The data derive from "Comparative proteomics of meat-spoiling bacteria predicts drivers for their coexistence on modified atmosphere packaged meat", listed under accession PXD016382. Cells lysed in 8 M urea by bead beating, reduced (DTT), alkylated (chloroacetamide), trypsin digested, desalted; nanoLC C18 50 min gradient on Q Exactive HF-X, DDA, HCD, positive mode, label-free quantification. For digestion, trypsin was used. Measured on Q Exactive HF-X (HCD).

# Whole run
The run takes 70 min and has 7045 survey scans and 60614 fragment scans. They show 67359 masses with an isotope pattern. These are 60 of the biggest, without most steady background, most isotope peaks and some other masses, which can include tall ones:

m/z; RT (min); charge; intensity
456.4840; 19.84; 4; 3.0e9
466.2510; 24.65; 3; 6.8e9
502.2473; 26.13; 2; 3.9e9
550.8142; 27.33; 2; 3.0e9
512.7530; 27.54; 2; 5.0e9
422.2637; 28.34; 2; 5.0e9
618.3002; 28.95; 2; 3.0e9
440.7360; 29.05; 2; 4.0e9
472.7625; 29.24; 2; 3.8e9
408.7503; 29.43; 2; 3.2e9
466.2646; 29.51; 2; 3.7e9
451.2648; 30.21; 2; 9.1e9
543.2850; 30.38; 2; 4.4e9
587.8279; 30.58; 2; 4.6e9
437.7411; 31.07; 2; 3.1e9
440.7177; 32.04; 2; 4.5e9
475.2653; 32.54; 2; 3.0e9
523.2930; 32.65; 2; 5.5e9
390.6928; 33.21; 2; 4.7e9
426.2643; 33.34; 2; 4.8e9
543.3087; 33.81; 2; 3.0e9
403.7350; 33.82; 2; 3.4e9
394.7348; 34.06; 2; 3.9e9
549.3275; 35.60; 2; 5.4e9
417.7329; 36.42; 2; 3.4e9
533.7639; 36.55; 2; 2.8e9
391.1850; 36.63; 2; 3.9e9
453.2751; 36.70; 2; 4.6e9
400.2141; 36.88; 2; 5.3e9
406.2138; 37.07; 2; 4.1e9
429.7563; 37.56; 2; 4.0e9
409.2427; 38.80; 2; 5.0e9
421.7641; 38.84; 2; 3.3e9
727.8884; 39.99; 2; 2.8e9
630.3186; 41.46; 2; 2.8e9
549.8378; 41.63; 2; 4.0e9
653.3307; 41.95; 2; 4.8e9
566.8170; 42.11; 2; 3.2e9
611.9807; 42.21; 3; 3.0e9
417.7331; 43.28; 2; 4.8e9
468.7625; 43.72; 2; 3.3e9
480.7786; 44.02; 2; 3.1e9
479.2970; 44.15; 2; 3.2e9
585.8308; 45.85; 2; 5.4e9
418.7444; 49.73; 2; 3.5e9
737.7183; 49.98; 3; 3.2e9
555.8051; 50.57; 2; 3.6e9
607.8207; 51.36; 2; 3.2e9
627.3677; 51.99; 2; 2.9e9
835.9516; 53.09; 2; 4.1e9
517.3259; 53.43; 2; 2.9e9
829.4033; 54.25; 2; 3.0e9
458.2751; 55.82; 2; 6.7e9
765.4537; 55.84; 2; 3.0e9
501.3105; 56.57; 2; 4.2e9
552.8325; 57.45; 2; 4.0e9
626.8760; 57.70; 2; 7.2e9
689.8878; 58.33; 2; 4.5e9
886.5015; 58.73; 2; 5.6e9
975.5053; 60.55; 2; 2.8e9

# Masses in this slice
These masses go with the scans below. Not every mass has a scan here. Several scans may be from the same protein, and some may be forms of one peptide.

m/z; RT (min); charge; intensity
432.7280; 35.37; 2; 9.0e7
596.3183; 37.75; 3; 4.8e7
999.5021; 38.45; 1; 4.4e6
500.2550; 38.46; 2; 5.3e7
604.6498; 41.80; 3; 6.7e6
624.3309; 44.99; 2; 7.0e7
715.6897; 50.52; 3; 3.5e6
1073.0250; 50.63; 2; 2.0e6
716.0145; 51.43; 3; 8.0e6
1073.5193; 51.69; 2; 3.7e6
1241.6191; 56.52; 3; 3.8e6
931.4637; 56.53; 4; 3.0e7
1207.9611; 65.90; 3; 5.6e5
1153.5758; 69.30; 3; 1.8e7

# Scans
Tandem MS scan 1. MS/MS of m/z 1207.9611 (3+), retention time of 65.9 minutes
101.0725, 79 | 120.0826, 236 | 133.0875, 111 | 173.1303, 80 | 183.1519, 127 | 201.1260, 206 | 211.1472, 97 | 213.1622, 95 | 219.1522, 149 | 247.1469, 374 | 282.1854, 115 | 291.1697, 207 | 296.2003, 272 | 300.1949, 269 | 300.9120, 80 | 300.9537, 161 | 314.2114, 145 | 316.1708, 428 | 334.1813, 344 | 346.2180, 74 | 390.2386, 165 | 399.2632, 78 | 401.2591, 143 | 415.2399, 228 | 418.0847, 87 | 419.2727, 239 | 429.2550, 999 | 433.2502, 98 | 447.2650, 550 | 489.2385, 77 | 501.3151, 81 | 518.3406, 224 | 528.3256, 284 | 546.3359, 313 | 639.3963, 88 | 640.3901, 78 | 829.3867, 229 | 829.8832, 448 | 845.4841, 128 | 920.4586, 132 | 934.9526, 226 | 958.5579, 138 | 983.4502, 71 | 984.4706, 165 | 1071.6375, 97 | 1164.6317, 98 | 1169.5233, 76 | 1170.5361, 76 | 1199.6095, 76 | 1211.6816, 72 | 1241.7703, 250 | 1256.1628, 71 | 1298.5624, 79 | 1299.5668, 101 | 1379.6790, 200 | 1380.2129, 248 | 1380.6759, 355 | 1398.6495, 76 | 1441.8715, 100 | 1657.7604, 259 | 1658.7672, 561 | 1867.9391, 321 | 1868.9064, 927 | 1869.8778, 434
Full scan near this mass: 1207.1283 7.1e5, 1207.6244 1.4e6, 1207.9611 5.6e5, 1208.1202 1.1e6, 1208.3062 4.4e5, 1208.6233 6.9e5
Fragment annotation:
291.1697 → y3
390.2386 → y4
845.4841 → y8
958.5579 → y9
1071.6375 → y10
1241.7703 → y12
1441.8715 → y14
1379.6790 → b27-H2O^2
101.0725 → Q immonium
120.0826 → F immonium
Candidate: FGQPTDKFPTNMAQN(+0.98)GNTSAASIGLLLNELVVSGK isolated at M+1 [0.40] or FGQPTDKFPTNMAQNGN(+0.98)TSAASIGLLLNELVVSGK isolated at M+1 [0.05] or FGQPTDKFPTN(+0.98)MAQNGNTSAASIGLLLNELVVSGK isolated at M+1 [0.05] or another sequence or form [0.50]

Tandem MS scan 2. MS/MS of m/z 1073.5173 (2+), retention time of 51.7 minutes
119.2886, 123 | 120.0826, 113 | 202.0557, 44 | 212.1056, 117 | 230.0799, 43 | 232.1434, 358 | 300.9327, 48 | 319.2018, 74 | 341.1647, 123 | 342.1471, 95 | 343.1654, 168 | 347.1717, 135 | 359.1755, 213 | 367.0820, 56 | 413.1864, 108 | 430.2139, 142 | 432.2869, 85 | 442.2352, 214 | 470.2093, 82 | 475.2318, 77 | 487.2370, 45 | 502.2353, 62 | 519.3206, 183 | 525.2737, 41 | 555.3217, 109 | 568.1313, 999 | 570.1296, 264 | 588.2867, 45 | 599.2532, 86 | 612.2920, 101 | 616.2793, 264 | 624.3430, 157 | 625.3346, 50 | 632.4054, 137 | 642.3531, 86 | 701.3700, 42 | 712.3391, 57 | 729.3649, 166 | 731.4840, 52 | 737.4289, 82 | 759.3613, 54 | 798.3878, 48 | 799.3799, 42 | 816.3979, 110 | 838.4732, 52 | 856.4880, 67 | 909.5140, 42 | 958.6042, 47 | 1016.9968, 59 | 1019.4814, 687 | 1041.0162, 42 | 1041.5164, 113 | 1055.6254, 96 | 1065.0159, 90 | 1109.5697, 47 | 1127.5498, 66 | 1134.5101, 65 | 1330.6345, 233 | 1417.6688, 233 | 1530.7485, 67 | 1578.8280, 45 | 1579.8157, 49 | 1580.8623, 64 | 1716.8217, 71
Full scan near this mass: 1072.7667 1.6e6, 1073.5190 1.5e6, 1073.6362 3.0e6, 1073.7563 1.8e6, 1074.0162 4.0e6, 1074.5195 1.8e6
Fragment annotation:
232.1434 → y2
347.1717 → y3
475.2318 → y4
612.2920 → y5
759.3613 → y6
1019.4814 → y8
1134.5101 → y9
1330.6345 → y11
1417.6688 → y12
1530.7485 → y13
1716.8217 → y15
212.1056 → b2
359.1755 → b3
430.2139 → b4
487.2370 → b5
616.2793 → b6
729.3649 → b7
816.3979 → b8
1127.5498 → b11
341.1647 → b3-H2O
342.1471 → b3-NH3
413.1864 → b4-NH3
470.2093 → b5-NH3
599.2532 → b6-NH3
712.3391 → b7-NH3
798.3878 → b8-H2O
588.2867 → a6
701.3700 → a7
502.2353 → internal PFAGE
120.0826 → F immonium
Candidate: NPFAGEISPVDPYFHQN(+0.98)GR [0.99]

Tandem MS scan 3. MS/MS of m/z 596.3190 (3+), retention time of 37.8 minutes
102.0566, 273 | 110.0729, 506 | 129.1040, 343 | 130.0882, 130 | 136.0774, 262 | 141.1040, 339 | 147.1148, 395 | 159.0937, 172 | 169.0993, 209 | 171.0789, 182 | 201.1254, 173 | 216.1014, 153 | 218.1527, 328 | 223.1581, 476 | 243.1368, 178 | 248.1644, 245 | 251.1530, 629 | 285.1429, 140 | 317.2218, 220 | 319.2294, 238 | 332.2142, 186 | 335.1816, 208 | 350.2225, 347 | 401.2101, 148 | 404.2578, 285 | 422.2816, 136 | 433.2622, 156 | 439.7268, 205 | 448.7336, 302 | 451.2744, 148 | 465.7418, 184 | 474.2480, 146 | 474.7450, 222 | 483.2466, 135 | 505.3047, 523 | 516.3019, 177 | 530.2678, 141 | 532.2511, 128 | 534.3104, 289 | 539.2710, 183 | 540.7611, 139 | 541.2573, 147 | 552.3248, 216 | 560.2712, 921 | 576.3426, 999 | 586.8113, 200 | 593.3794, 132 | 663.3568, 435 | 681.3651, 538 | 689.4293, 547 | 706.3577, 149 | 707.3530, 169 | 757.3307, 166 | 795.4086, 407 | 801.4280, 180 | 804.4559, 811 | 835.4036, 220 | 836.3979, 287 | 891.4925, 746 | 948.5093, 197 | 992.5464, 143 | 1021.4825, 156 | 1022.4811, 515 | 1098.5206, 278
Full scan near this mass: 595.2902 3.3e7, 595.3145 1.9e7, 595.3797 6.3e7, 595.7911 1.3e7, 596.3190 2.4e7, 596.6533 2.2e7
Fragment annotation:
147.1148 → y1
218.1527 → y2
317.2218 → y3
404.2578 → y4
505.3047 → y5
576.3426 → y6
689.4293 → y7
804.4559 → y8
891.4925 → y9
992.5464 → y10
251.1530 → b2
350.2225 → b3
451.2744 → b4
552.3248 → b5
681.3651 → b6
795.4086 → b7
448.7336 → b8^2
1098.5206 → b10
129.1040 → y1-H2O
130.0882 → y1-NH3
201.1254 → y2-NH3
332.2142 → b3-H2O
433.2622 → b4-H2O
534.3104 → b5-H2O
663.3568 → b6-H2O
439.7268 → b8-H2O^2
483.2466 → b9-H2O^2
540.7611 → b10-H2O^2
223.1581 → a2
216.1014 → internal NT
401.2101 → internal DLAT
102.0566 → E immonium
110.0729 → H immonium
Candidate: HIVTTENTSDLATSVAK [0.99]

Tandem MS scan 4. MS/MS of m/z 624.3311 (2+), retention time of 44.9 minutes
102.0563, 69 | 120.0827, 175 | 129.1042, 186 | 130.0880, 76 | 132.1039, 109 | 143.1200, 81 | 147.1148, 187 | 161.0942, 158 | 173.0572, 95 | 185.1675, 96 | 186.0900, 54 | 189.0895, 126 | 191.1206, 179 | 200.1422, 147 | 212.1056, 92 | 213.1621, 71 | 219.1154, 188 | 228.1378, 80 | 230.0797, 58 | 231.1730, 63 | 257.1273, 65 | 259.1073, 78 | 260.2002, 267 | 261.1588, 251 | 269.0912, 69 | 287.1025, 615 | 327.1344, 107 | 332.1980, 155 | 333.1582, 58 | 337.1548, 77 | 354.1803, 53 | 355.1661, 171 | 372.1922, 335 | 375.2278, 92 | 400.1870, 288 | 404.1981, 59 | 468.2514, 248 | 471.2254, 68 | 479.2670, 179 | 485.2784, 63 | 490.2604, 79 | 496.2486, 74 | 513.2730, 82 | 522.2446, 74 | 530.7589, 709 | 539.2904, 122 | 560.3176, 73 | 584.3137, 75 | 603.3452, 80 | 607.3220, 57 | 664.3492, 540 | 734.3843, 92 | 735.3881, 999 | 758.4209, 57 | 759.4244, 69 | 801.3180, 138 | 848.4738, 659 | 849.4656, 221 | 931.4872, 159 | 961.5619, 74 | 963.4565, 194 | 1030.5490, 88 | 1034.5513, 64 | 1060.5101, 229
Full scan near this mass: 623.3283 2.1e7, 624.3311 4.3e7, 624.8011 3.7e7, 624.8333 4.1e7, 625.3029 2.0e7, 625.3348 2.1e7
Fragment annotation:
147.1148 → y1
261.1588 → y2
332.1980 → y3
479.2670 → y4
607.3220 → y5
664.3492 → y6
735.3881 → y7
848.4738 → y8
961.5619 → y9
173.0572 → b2
287.1025 → b3
400.1870 → b4
513.2730 → b5
584.3137 → b6
129.1042 → y1-H2O
130.0880 → y1-NH3
269.0912 → b3-H2O
496.2486 → b5-NH3
259.1073 → a3
372.1922 → a4
485.2784 → a5
186.0900 → internal GQ
191.1206 → internal FA-CO
200.1422 → internal NL-CO
219.1154 → internal FA
228.1378 → internal NL
230.0797 → internal DN
257.1273 → internal AGQ
333.1582 → internal GQF
404.1981 → internal AGQF
120.0827 → F immonium
Candidate: GDNLLAGQFANK [0.99]

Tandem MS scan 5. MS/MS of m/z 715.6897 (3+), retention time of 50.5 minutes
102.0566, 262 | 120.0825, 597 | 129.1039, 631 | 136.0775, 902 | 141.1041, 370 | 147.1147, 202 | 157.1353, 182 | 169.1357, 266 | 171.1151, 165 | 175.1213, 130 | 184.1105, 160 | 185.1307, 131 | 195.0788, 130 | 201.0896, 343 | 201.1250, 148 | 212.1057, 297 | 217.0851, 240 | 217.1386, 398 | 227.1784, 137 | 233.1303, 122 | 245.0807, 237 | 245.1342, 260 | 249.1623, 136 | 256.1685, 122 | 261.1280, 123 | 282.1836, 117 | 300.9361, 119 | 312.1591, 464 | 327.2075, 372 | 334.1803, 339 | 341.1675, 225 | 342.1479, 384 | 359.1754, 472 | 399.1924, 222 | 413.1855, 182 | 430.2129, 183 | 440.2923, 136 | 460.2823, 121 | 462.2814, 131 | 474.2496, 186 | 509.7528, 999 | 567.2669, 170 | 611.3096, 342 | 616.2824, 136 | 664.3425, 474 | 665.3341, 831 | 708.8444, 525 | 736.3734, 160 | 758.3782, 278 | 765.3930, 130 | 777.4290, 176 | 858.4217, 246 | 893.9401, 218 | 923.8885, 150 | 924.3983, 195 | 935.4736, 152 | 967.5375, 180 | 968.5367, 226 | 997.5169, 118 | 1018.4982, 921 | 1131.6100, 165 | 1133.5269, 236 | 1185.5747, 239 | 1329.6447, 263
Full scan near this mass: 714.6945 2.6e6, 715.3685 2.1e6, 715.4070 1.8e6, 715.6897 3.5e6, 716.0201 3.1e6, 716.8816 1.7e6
Relative to scan 2, this peptide measures about 0.97 Da lighter. Shared peaks include that scan's b2, b3, b4 and b6. Shifted by that mass: scan 2's y4 to 474.2496, y5 to 611.3096, y6 to 758.3782, y8 to 1018.4982, y9 to 1133.5269.
Fragment annotation:
175.1213 → y1
474.2496 → y4
611.3096 → y5
758.3782 → y6
1018.4982 → y8
509.7528 → y8^2
1133.5269 → y9
567.2669 → y9^2
1329.6447 → y11
665.3341 → y11^2
708.8444 → y12^2
765.3930 → y13^2
858.4217 → y15^2
893.9401 → y16^2
212.1057 → b2
359.1754 → b3
430.2129 → b4
616.2824 → b6
195.0788 → b2-NH3
341.1675 → b3-H2O
342.1479 → b3-NH3
413.1855 → b4-NH3
184.1105 → a2
201.1250 → internal IS
233.1303 → internal PY-CO
261.1280 → internal PY
312.1591 → internal PVD
399.1924 → internal SPVD
102.0566 → E immonium
120.0825 → F immonium
136.0775 → Y immonium
Candidate: NPFAGEISPVDPYFHQNGR [0.99]

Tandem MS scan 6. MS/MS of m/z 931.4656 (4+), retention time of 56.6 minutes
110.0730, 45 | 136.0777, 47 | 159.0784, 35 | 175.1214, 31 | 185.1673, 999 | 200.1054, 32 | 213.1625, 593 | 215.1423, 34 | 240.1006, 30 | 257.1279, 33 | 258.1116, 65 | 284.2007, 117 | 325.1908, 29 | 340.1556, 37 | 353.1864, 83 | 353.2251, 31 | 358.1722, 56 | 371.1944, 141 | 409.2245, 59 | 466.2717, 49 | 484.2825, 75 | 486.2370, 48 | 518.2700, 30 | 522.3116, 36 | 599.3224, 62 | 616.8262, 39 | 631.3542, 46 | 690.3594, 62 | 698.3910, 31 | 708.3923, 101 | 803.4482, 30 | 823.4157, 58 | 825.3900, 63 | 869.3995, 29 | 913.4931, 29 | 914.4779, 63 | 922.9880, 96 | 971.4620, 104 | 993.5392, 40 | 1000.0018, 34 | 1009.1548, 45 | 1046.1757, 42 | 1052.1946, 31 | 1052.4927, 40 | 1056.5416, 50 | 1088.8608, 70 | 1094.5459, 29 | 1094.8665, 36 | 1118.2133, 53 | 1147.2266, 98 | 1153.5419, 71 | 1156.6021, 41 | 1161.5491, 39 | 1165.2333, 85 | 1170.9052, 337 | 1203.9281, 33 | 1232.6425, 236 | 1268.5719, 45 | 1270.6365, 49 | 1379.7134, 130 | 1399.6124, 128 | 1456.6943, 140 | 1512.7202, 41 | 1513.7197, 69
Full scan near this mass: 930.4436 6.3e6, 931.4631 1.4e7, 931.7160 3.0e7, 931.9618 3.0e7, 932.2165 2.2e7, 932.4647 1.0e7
Fragment annotation:
175.1214 → y1
409.2245 → y3
522.3116 → y4
708.3923 → y5
823.4157 → y6
1052.4927 → y8
1153.5419 → y9
1268.5719 → y10
1399.6124 → y11
825.3900 → y13^2
1161.5491 → y19^2
1456.6943 → y24^2
971.4620 → y24^3
1009.1548 → y25^3
1118.2133 → y28^3
1147.2266 → y29^3
1170.9052 → y30^3
1203.9281 → y31^3
213.1625 → b2
284.2007 → b3
698.3910 → b7
353.2251 → b4-H2O
185.1673 → a2
159.0784 → internal AS
200.1054 → internal AQ
257.1279 → internal QQ
110.0730 → H immonium
Candidate: IVASAQQLPEHQVTNQELSHIMDTNDDWIFSR [0.99]
Likely interfering peptide: EQLIFPEIDFDKVNR (2+), giving b2 258.1116, b3 371.1944, b4 484.2825, b5 631.3542, b10 1232.6425, y11 1379.7134

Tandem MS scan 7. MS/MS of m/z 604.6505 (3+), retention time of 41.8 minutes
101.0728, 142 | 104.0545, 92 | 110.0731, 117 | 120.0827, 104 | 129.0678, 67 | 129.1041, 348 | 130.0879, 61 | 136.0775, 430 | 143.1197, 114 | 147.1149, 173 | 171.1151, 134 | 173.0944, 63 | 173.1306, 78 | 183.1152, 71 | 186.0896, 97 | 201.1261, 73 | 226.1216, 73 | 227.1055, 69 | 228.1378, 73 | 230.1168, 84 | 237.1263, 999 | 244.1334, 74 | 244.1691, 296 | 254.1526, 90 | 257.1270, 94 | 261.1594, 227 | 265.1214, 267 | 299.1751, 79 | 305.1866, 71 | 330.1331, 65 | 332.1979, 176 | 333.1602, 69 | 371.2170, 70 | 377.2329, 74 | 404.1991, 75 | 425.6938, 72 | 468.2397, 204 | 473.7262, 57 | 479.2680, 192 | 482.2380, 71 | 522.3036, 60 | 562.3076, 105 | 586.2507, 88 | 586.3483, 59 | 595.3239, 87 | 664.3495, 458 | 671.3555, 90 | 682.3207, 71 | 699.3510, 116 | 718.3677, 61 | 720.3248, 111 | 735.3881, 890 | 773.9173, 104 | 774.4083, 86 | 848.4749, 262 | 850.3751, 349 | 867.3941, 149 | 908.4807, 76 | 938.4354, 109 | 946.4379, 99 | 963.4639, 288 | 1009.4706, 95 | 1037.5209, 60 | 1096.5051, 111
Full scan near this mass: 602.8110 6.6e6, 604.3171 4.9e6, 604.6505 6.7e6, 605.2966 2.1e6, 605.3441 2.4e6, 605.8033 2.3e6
Fragment annotation:
147.1149 → y1
261.1594 → y2
332.1979 → y3
479.2680 → y4
664.3495 → y6
735.3881 → y7
848.4749 → y8
773.9173 → y15^2
265.1214 → b2
850.3751 → b8
425.6938 → b8^2
963.4639 → b9
482.2380 → b9^2
129.1041 → y1-H2O
130.0879 → y1-NH3
244.1334 → y2-NH3
718.3677 → y7-NH3
946.4379 → b9-NH3
473.7262 → b9-NH3^2
237.1263 → a2
129.0678 → internal AG
186.0896 → internal GQ
228.1378 → internal NL
257.1270 → internal AGQ
333.1602 → internal GQF
404.1991 → internal AGQF
101.0728 → Q immonium
120.0827 → F immonium
136.0775 → Y immonium
Candidate: TYGNKGDNLLAGQFANK isolated at M+1 [0.99]

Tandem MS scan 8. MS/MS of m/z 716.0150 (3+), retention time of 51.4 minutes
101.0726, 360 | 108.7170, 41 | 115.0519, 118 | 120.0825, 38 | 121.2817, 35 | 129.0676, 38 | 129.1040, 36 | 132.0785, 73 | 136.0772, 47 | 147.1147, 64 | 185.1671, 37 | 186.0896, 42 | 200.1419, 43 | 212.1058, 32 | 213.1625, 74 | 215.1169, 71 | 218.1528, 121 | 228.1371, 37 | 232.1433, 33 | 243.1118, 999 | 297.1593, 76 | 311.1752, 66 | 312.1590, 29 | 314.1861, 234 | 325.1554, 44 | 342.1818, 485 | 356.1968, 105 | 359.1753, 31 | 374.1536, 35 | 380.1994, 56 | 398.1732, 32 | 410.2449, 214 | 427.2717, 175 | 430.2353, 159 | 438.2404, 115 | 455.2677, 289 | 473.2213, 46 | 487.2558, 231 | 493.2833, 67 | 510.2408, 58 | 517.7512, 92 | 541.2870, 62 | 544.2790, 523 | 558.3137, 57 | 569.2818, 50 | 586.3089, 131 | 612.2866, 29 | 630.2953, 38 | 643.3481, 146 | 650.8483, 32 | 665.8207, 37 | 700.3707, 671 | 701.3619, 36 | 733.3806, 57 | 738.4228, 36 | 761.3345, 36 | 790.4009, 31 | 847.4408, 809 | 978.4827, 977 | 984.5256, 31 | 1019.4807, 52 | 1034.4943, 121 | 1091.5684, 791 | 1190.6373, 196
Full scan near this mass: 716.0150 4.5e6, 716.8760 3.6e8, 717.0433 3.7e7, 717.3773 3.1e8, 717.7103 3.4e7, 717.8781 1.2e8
Fragment annotation: nothing assigned
Candidate: unidentified

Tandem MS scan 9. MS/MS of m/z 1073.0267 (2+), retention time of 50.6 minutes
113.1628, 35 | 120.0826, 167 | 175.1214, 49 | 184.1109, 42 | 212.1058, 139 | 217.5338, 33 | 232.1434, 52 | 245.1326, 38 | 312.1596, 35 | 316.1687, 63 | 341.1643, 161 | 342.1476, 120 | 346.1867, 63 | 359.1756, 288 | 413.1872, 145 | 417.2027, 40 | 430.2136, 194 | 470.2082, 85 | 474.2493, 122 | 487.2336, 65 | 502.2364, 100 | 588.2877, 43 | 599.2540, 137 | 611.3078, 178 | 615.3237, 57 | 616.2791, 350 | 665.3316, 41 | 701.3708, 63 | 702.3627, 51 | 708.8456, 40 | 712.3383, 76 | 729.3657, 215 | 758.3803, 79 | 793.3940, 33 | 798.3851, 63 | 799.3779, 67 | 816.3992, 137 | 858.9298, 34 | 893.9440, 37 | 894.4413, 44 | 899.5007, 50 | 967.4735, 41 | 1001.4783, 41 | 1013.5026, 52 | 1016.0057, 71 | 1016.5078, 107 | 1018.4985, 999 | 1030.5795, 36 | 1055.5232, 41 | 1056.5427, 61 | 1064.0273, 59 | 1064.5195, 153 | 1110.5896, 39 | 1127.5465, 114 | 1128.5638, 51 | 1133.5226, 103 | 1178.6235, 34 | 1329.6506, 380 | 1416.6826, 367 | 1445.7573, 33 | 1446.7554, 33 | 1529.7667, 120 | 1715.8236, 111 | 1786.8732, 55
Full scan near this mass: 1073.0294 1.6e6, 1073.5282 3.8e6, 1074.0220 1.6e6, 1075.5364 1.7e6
Same neutral mass as scan 5, in a different charge state and at about the same time. The peaks in common include scan 5's y5, y6, y8, y9, y11, y11^2, y12^2 and y16^2.
Fragment annotation:
175.1214 → y1
232.1434 → y2
346.1867 → y3
474.2493 → y4
611.3078 → y5
758.3803 → y6
1018.4985 → y8
1133.5226 → y9
1329.6506 → y11
665.3316 → y11^2
1416.6826 → y12
708.8456 → y12^2
1529.7667 → y13
1715.8236 → y15
1786.8732 → y16
893.9440 → y16^2
967.4735 → y17^2
1016.0057 → y18^2
212.1058 → b2
359.1756 → b3
430.2136 → b4
487.2336 → b5
616.2791 → b6
729.3657 → b7
816.3992 → b8
1127.5465 → b11
1001.4783 → y8-NH3
341.1643 → b3-H2O
342.1476 → b3-NH3
413.1872 → b4-NH3
470.2082 → b5-NH3
599.2540 → b6-NH3
712.3383 → b7-NH3
798.3851 → b8-H2O
799.3779 → b8-NH3
184.1109 → a2
588.2877 → a6
701.3708 → a7
1064.0273 → p-H2O^2
1064.5195 → p-NH3^2
245.1326 → internal PF
312.1596 → internal PVD
316.1687 → internal PFA
502.2364 → internal PFAGE
615.3237 → internal PFAGEI
120.0826 → F immonium
894.4413 → y16^2 iso1
1016.5078 → y18^2 iso1
Candidate: NPFAGEISPVDPYFHQNGR [0.99]

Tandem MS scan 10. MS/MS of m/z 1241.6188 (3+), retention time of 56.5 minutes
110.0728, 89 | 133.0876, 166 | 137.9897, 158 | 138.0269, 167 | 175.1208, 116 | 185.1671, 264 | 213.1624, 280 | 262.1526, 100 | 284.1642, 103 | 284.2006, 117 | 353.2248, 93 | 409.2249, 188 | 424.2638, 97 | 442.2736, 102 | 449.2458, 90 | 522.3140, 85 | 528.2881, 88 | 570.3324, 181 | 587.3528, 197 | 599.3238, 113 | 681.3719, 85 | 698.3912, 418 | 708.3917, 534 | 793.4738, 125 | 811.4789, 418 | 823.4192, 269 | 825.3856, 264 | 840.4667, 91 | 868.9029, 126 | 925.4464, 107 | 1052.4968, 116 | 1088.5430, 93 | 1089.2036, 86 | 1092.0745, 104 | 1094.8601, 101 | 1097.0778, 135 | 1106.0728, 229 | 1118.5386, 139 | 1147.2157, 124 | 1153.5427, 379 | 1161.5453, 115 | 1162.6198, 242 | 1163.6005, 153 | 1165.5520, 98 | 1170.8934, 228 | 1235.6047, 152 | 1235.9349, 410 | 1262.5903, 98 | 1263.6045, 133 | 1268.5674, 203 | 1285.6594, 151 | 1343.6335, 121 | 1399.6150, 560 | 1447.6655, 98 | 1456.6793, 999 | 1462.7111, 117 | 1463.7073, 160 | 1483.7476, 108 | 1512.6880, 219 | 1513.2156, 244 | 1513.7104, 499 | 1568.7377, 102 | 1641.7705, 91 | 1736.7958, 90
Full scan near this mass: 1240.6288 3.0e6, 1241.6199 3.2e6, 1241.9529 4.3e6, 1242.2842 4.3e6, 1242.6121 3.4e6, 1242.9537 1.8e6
Same neutral mass as scan 6, in a different charge state and at about the same time. Shared peaks include scan 6's y9, y10, y11, y13^2, y19^2, y24^2, y29^3 and y30^3.
Fragment annotation:
175.1208 → y1
262.1526 → y2
409.2249 → y3
522.3140 → y4
708.3917 → y5
823.4192 → y6
1052.4968 → y8
1153.5427 → y9
1268.5674 → y10
1399.6150 → y11
1512.6880 → y12
825.3856 → y13^2
1736.7958 → y14
868.9029 → y14^2
925.4464 → y15^2
1161.5453 → y19^2
1343.6335 → y22^2
1456.6793 → y24^2
1513.2156 → y25^2
1147.2157 → y29^3
1170.8934 → y30^3
213.1624 → b2
284.2006 → b3
442.2736 → b5
570.3324 → b6
698.3912 → b7
811.4789 → b8
1106.0728 → b20^2
1162.6198 → b21^2
1285.6594 → b23^2
1447.6655 → y24-H2O^2
1568.7377 → y26-NH3^2
353.2248 → b4-H2O
424.2638 → b5-H2O
681.3719 → b7-NH3
793.4738 → b8-H2O
1097.0778 → b20-H2O^2
185.1671 → a2
1235.6047 → p-H2O^3
1235.9349 → p-NH3^3
110.0728 → H immonium
1513.7104 → y25^2 iso1
Candidate: IVASAQQLPEHQVTNQELSHIMDTNDDWIFSR [0.99]

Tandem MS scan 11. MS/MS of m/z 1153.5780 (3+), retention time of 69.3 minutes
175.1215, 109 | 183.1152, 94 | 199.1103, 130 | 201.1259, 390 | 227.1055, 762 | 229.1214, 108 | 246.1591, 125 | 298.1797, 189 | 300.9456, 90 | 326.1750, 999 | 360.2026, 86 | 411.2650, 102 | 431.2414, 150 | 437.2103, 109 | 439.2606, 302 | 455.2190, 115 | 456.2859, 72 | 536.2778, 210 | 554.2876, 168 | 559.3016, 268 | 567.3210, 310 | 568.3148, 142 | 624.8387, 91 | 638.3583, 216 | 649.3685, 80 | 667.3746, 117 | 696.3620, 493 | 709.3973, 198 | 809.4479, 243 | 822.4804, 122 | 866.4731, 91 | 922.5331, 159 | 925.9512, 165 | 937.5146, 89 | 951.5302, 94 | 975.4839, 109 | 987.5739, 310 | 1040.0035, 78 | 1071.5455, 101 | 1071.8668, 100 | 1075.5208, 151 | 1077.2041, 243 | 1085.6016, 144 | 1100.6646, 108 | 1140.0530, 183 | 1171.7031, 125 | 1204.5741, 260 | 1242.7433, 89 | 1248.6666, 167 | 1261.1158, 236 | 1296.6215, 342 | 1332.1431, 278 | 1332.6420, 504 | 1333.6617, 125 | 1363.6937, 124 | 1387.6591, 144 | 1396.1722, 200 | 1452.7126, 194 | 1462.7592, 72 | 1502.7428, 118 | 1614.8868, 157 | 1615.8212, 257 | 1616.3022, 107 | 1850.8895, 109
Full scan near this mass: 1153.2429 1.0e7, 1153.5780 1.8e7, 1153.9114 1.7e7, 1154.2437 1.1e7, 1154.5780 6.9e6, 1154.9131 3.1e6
Fragment annotation:
175.1215 → y1
246.1591 → y2
360.2026 → y3
431.2414 → y4
559.3016 → y5
696.3620 → y6
809.4479 → y7
922.5331 → y8
1085.6016 → y9
1248.6666 → y10
624.8387 → y10^2
1363.6937 → y11
1462.7592 → y12
1850.8895 → y16
925.9512 → y16^2
975.4839 → y17^2
1040.0035 → y18^2
1075.5208 → y19^2
1140.0530 → y20^2
1204.5741 → y21^2
1261.1158 → y22^2
1296.6215 → y23^2
1332.1431 → y24^2
1396.1722 → y25^2
1452.7126 → y26^2
1077.2041 → y29^3
229.1214 → b2
326.1750 → b3
455.2190 → b4
554.2876 → b5
667.3746 → b6
866.4731 → b8
937.5146 → b9
1387.6591 → y25-NH3^2
437.2103 → b4-H2O
536.2778 → b5-H2O
649.3685 → b6-H2O
201.1259 → a2
298.1797 → a3
199.1103 → internal PE-CO
227.1055 → internal PE
439.2606 → internal PEVL
567.3210 → internal PEVLQ
638.3583 → internal PEVLQA
1332.6420 → y24^2 iso1
Candidate: EVPEVLQAALEEAEVSADDVDYYLLHQANAR isolated at M+1 [0.99]

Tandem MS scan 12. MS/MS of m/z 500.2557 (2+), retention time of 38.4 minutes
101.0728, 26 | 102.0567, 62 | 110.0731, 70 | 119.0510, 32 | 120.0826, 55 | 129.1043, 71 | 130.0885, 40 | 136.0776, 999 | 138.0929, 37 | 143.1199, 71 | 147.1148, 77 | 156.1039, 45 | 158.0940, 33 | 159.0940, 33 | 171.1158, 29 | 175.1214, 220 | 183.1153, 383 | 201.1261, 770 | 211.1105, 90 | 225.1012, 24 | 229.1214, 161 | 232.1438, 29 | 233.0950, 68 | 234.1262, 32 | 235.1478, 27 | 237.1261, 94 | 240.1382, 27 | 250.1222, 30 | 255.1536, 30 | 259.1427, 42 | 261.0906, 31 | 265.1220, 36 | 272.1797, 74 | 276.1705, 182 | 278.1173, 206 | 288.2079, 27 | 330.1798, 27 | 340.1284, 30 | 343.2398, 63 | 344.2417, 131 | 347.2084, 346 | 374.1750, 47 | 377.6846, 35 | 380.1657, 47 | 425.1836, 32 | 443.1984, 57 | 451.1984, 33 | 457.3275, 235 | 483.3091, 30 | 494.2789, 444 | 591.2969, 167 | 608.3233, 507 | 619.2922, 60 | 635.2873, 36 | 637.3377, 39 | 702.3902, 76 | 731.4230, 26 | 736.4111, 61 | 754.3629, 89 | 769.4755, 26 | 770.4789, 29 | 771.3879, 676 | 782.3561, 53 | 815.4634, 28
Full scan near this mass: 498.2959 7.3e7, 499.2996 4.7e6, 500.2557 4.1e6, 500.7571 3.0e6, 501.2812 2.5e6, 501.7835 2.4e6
Fragment annotation:
175.1214 → y1
276.1705 → y2
347.2084 → y3
494.2789 → y4
608.3233 → y5
771.3879 → y6
229.1214 → b2
158.0940 → y1-NH3
259.1427 → y2-NH3
330.1798 → y3-NH3
591.2969 → y5-NH3
754.3629 → y6-NH3
377.6846 → y6-NH3^2
211.1105 → b2-H2O
374.1750 → b3-H2O
635.2873 → b5-H2O
102.0567 → a1
201.1261 → a2
250.1222 → internal YN-CO
278.1173 → internal YN
120.0826 → F immonium
136.0776 → Y immonium
Candidate: EVYNFATR [0.99]

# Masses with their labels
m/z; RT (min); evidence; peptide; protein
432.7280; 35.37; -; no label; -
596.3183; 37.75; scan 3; HIVTTENTSDLATSVAK; fabH
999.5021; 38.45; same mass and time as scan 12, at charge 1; EVYNFATR; fabH
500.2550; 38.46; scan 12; EVYNFATR; fabH
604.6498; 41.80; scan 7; TYGNKGDNLLAGQFANK isolated at M+1; fabH
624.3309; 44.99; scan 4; GDNLLAGQFANK; fabH
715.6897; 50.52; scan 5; NPFAGEISPVDPYFHQNGR; fabH
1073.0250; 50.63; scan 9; NPFAGEISPVDPYFHQNGR; fabH
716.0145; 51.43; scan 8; no label; -
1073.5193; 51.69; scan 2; NPFAGEISPVDPYFHQN(+0.98)GR; fabH
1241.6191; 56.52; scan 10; IVASAQQLPEHQVTNQELSHIMDTNDDWIFSR; fabH
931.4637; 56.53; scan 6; IVASAQQLPEHQVTNQELSHIMDTNDDWIFSR; fabH
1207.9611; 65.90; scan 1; FGQPTDKFPTNMAQN(+0.98)GNTSAASIGLLLNELVVSGK isolated at M+1 (only a guess); fabH, if the peptide is right
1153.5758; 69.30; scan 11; EVPEVLQAALEEAEVSADDVDYYLLHQANAR isolated at M+1; fabH

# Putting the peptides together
- Scans 2, 3, 4, 5, 6, 7, 9, 10, 11 and 12: 7 peptides of Beta-ketoacyl-[acyl-carrier-protein] synthase III (fabH, A0A9Q3SWI9). These scans cover residues 6-37, 44-60 and 181-255 of its 323 residues. Scan 1 may belong here too.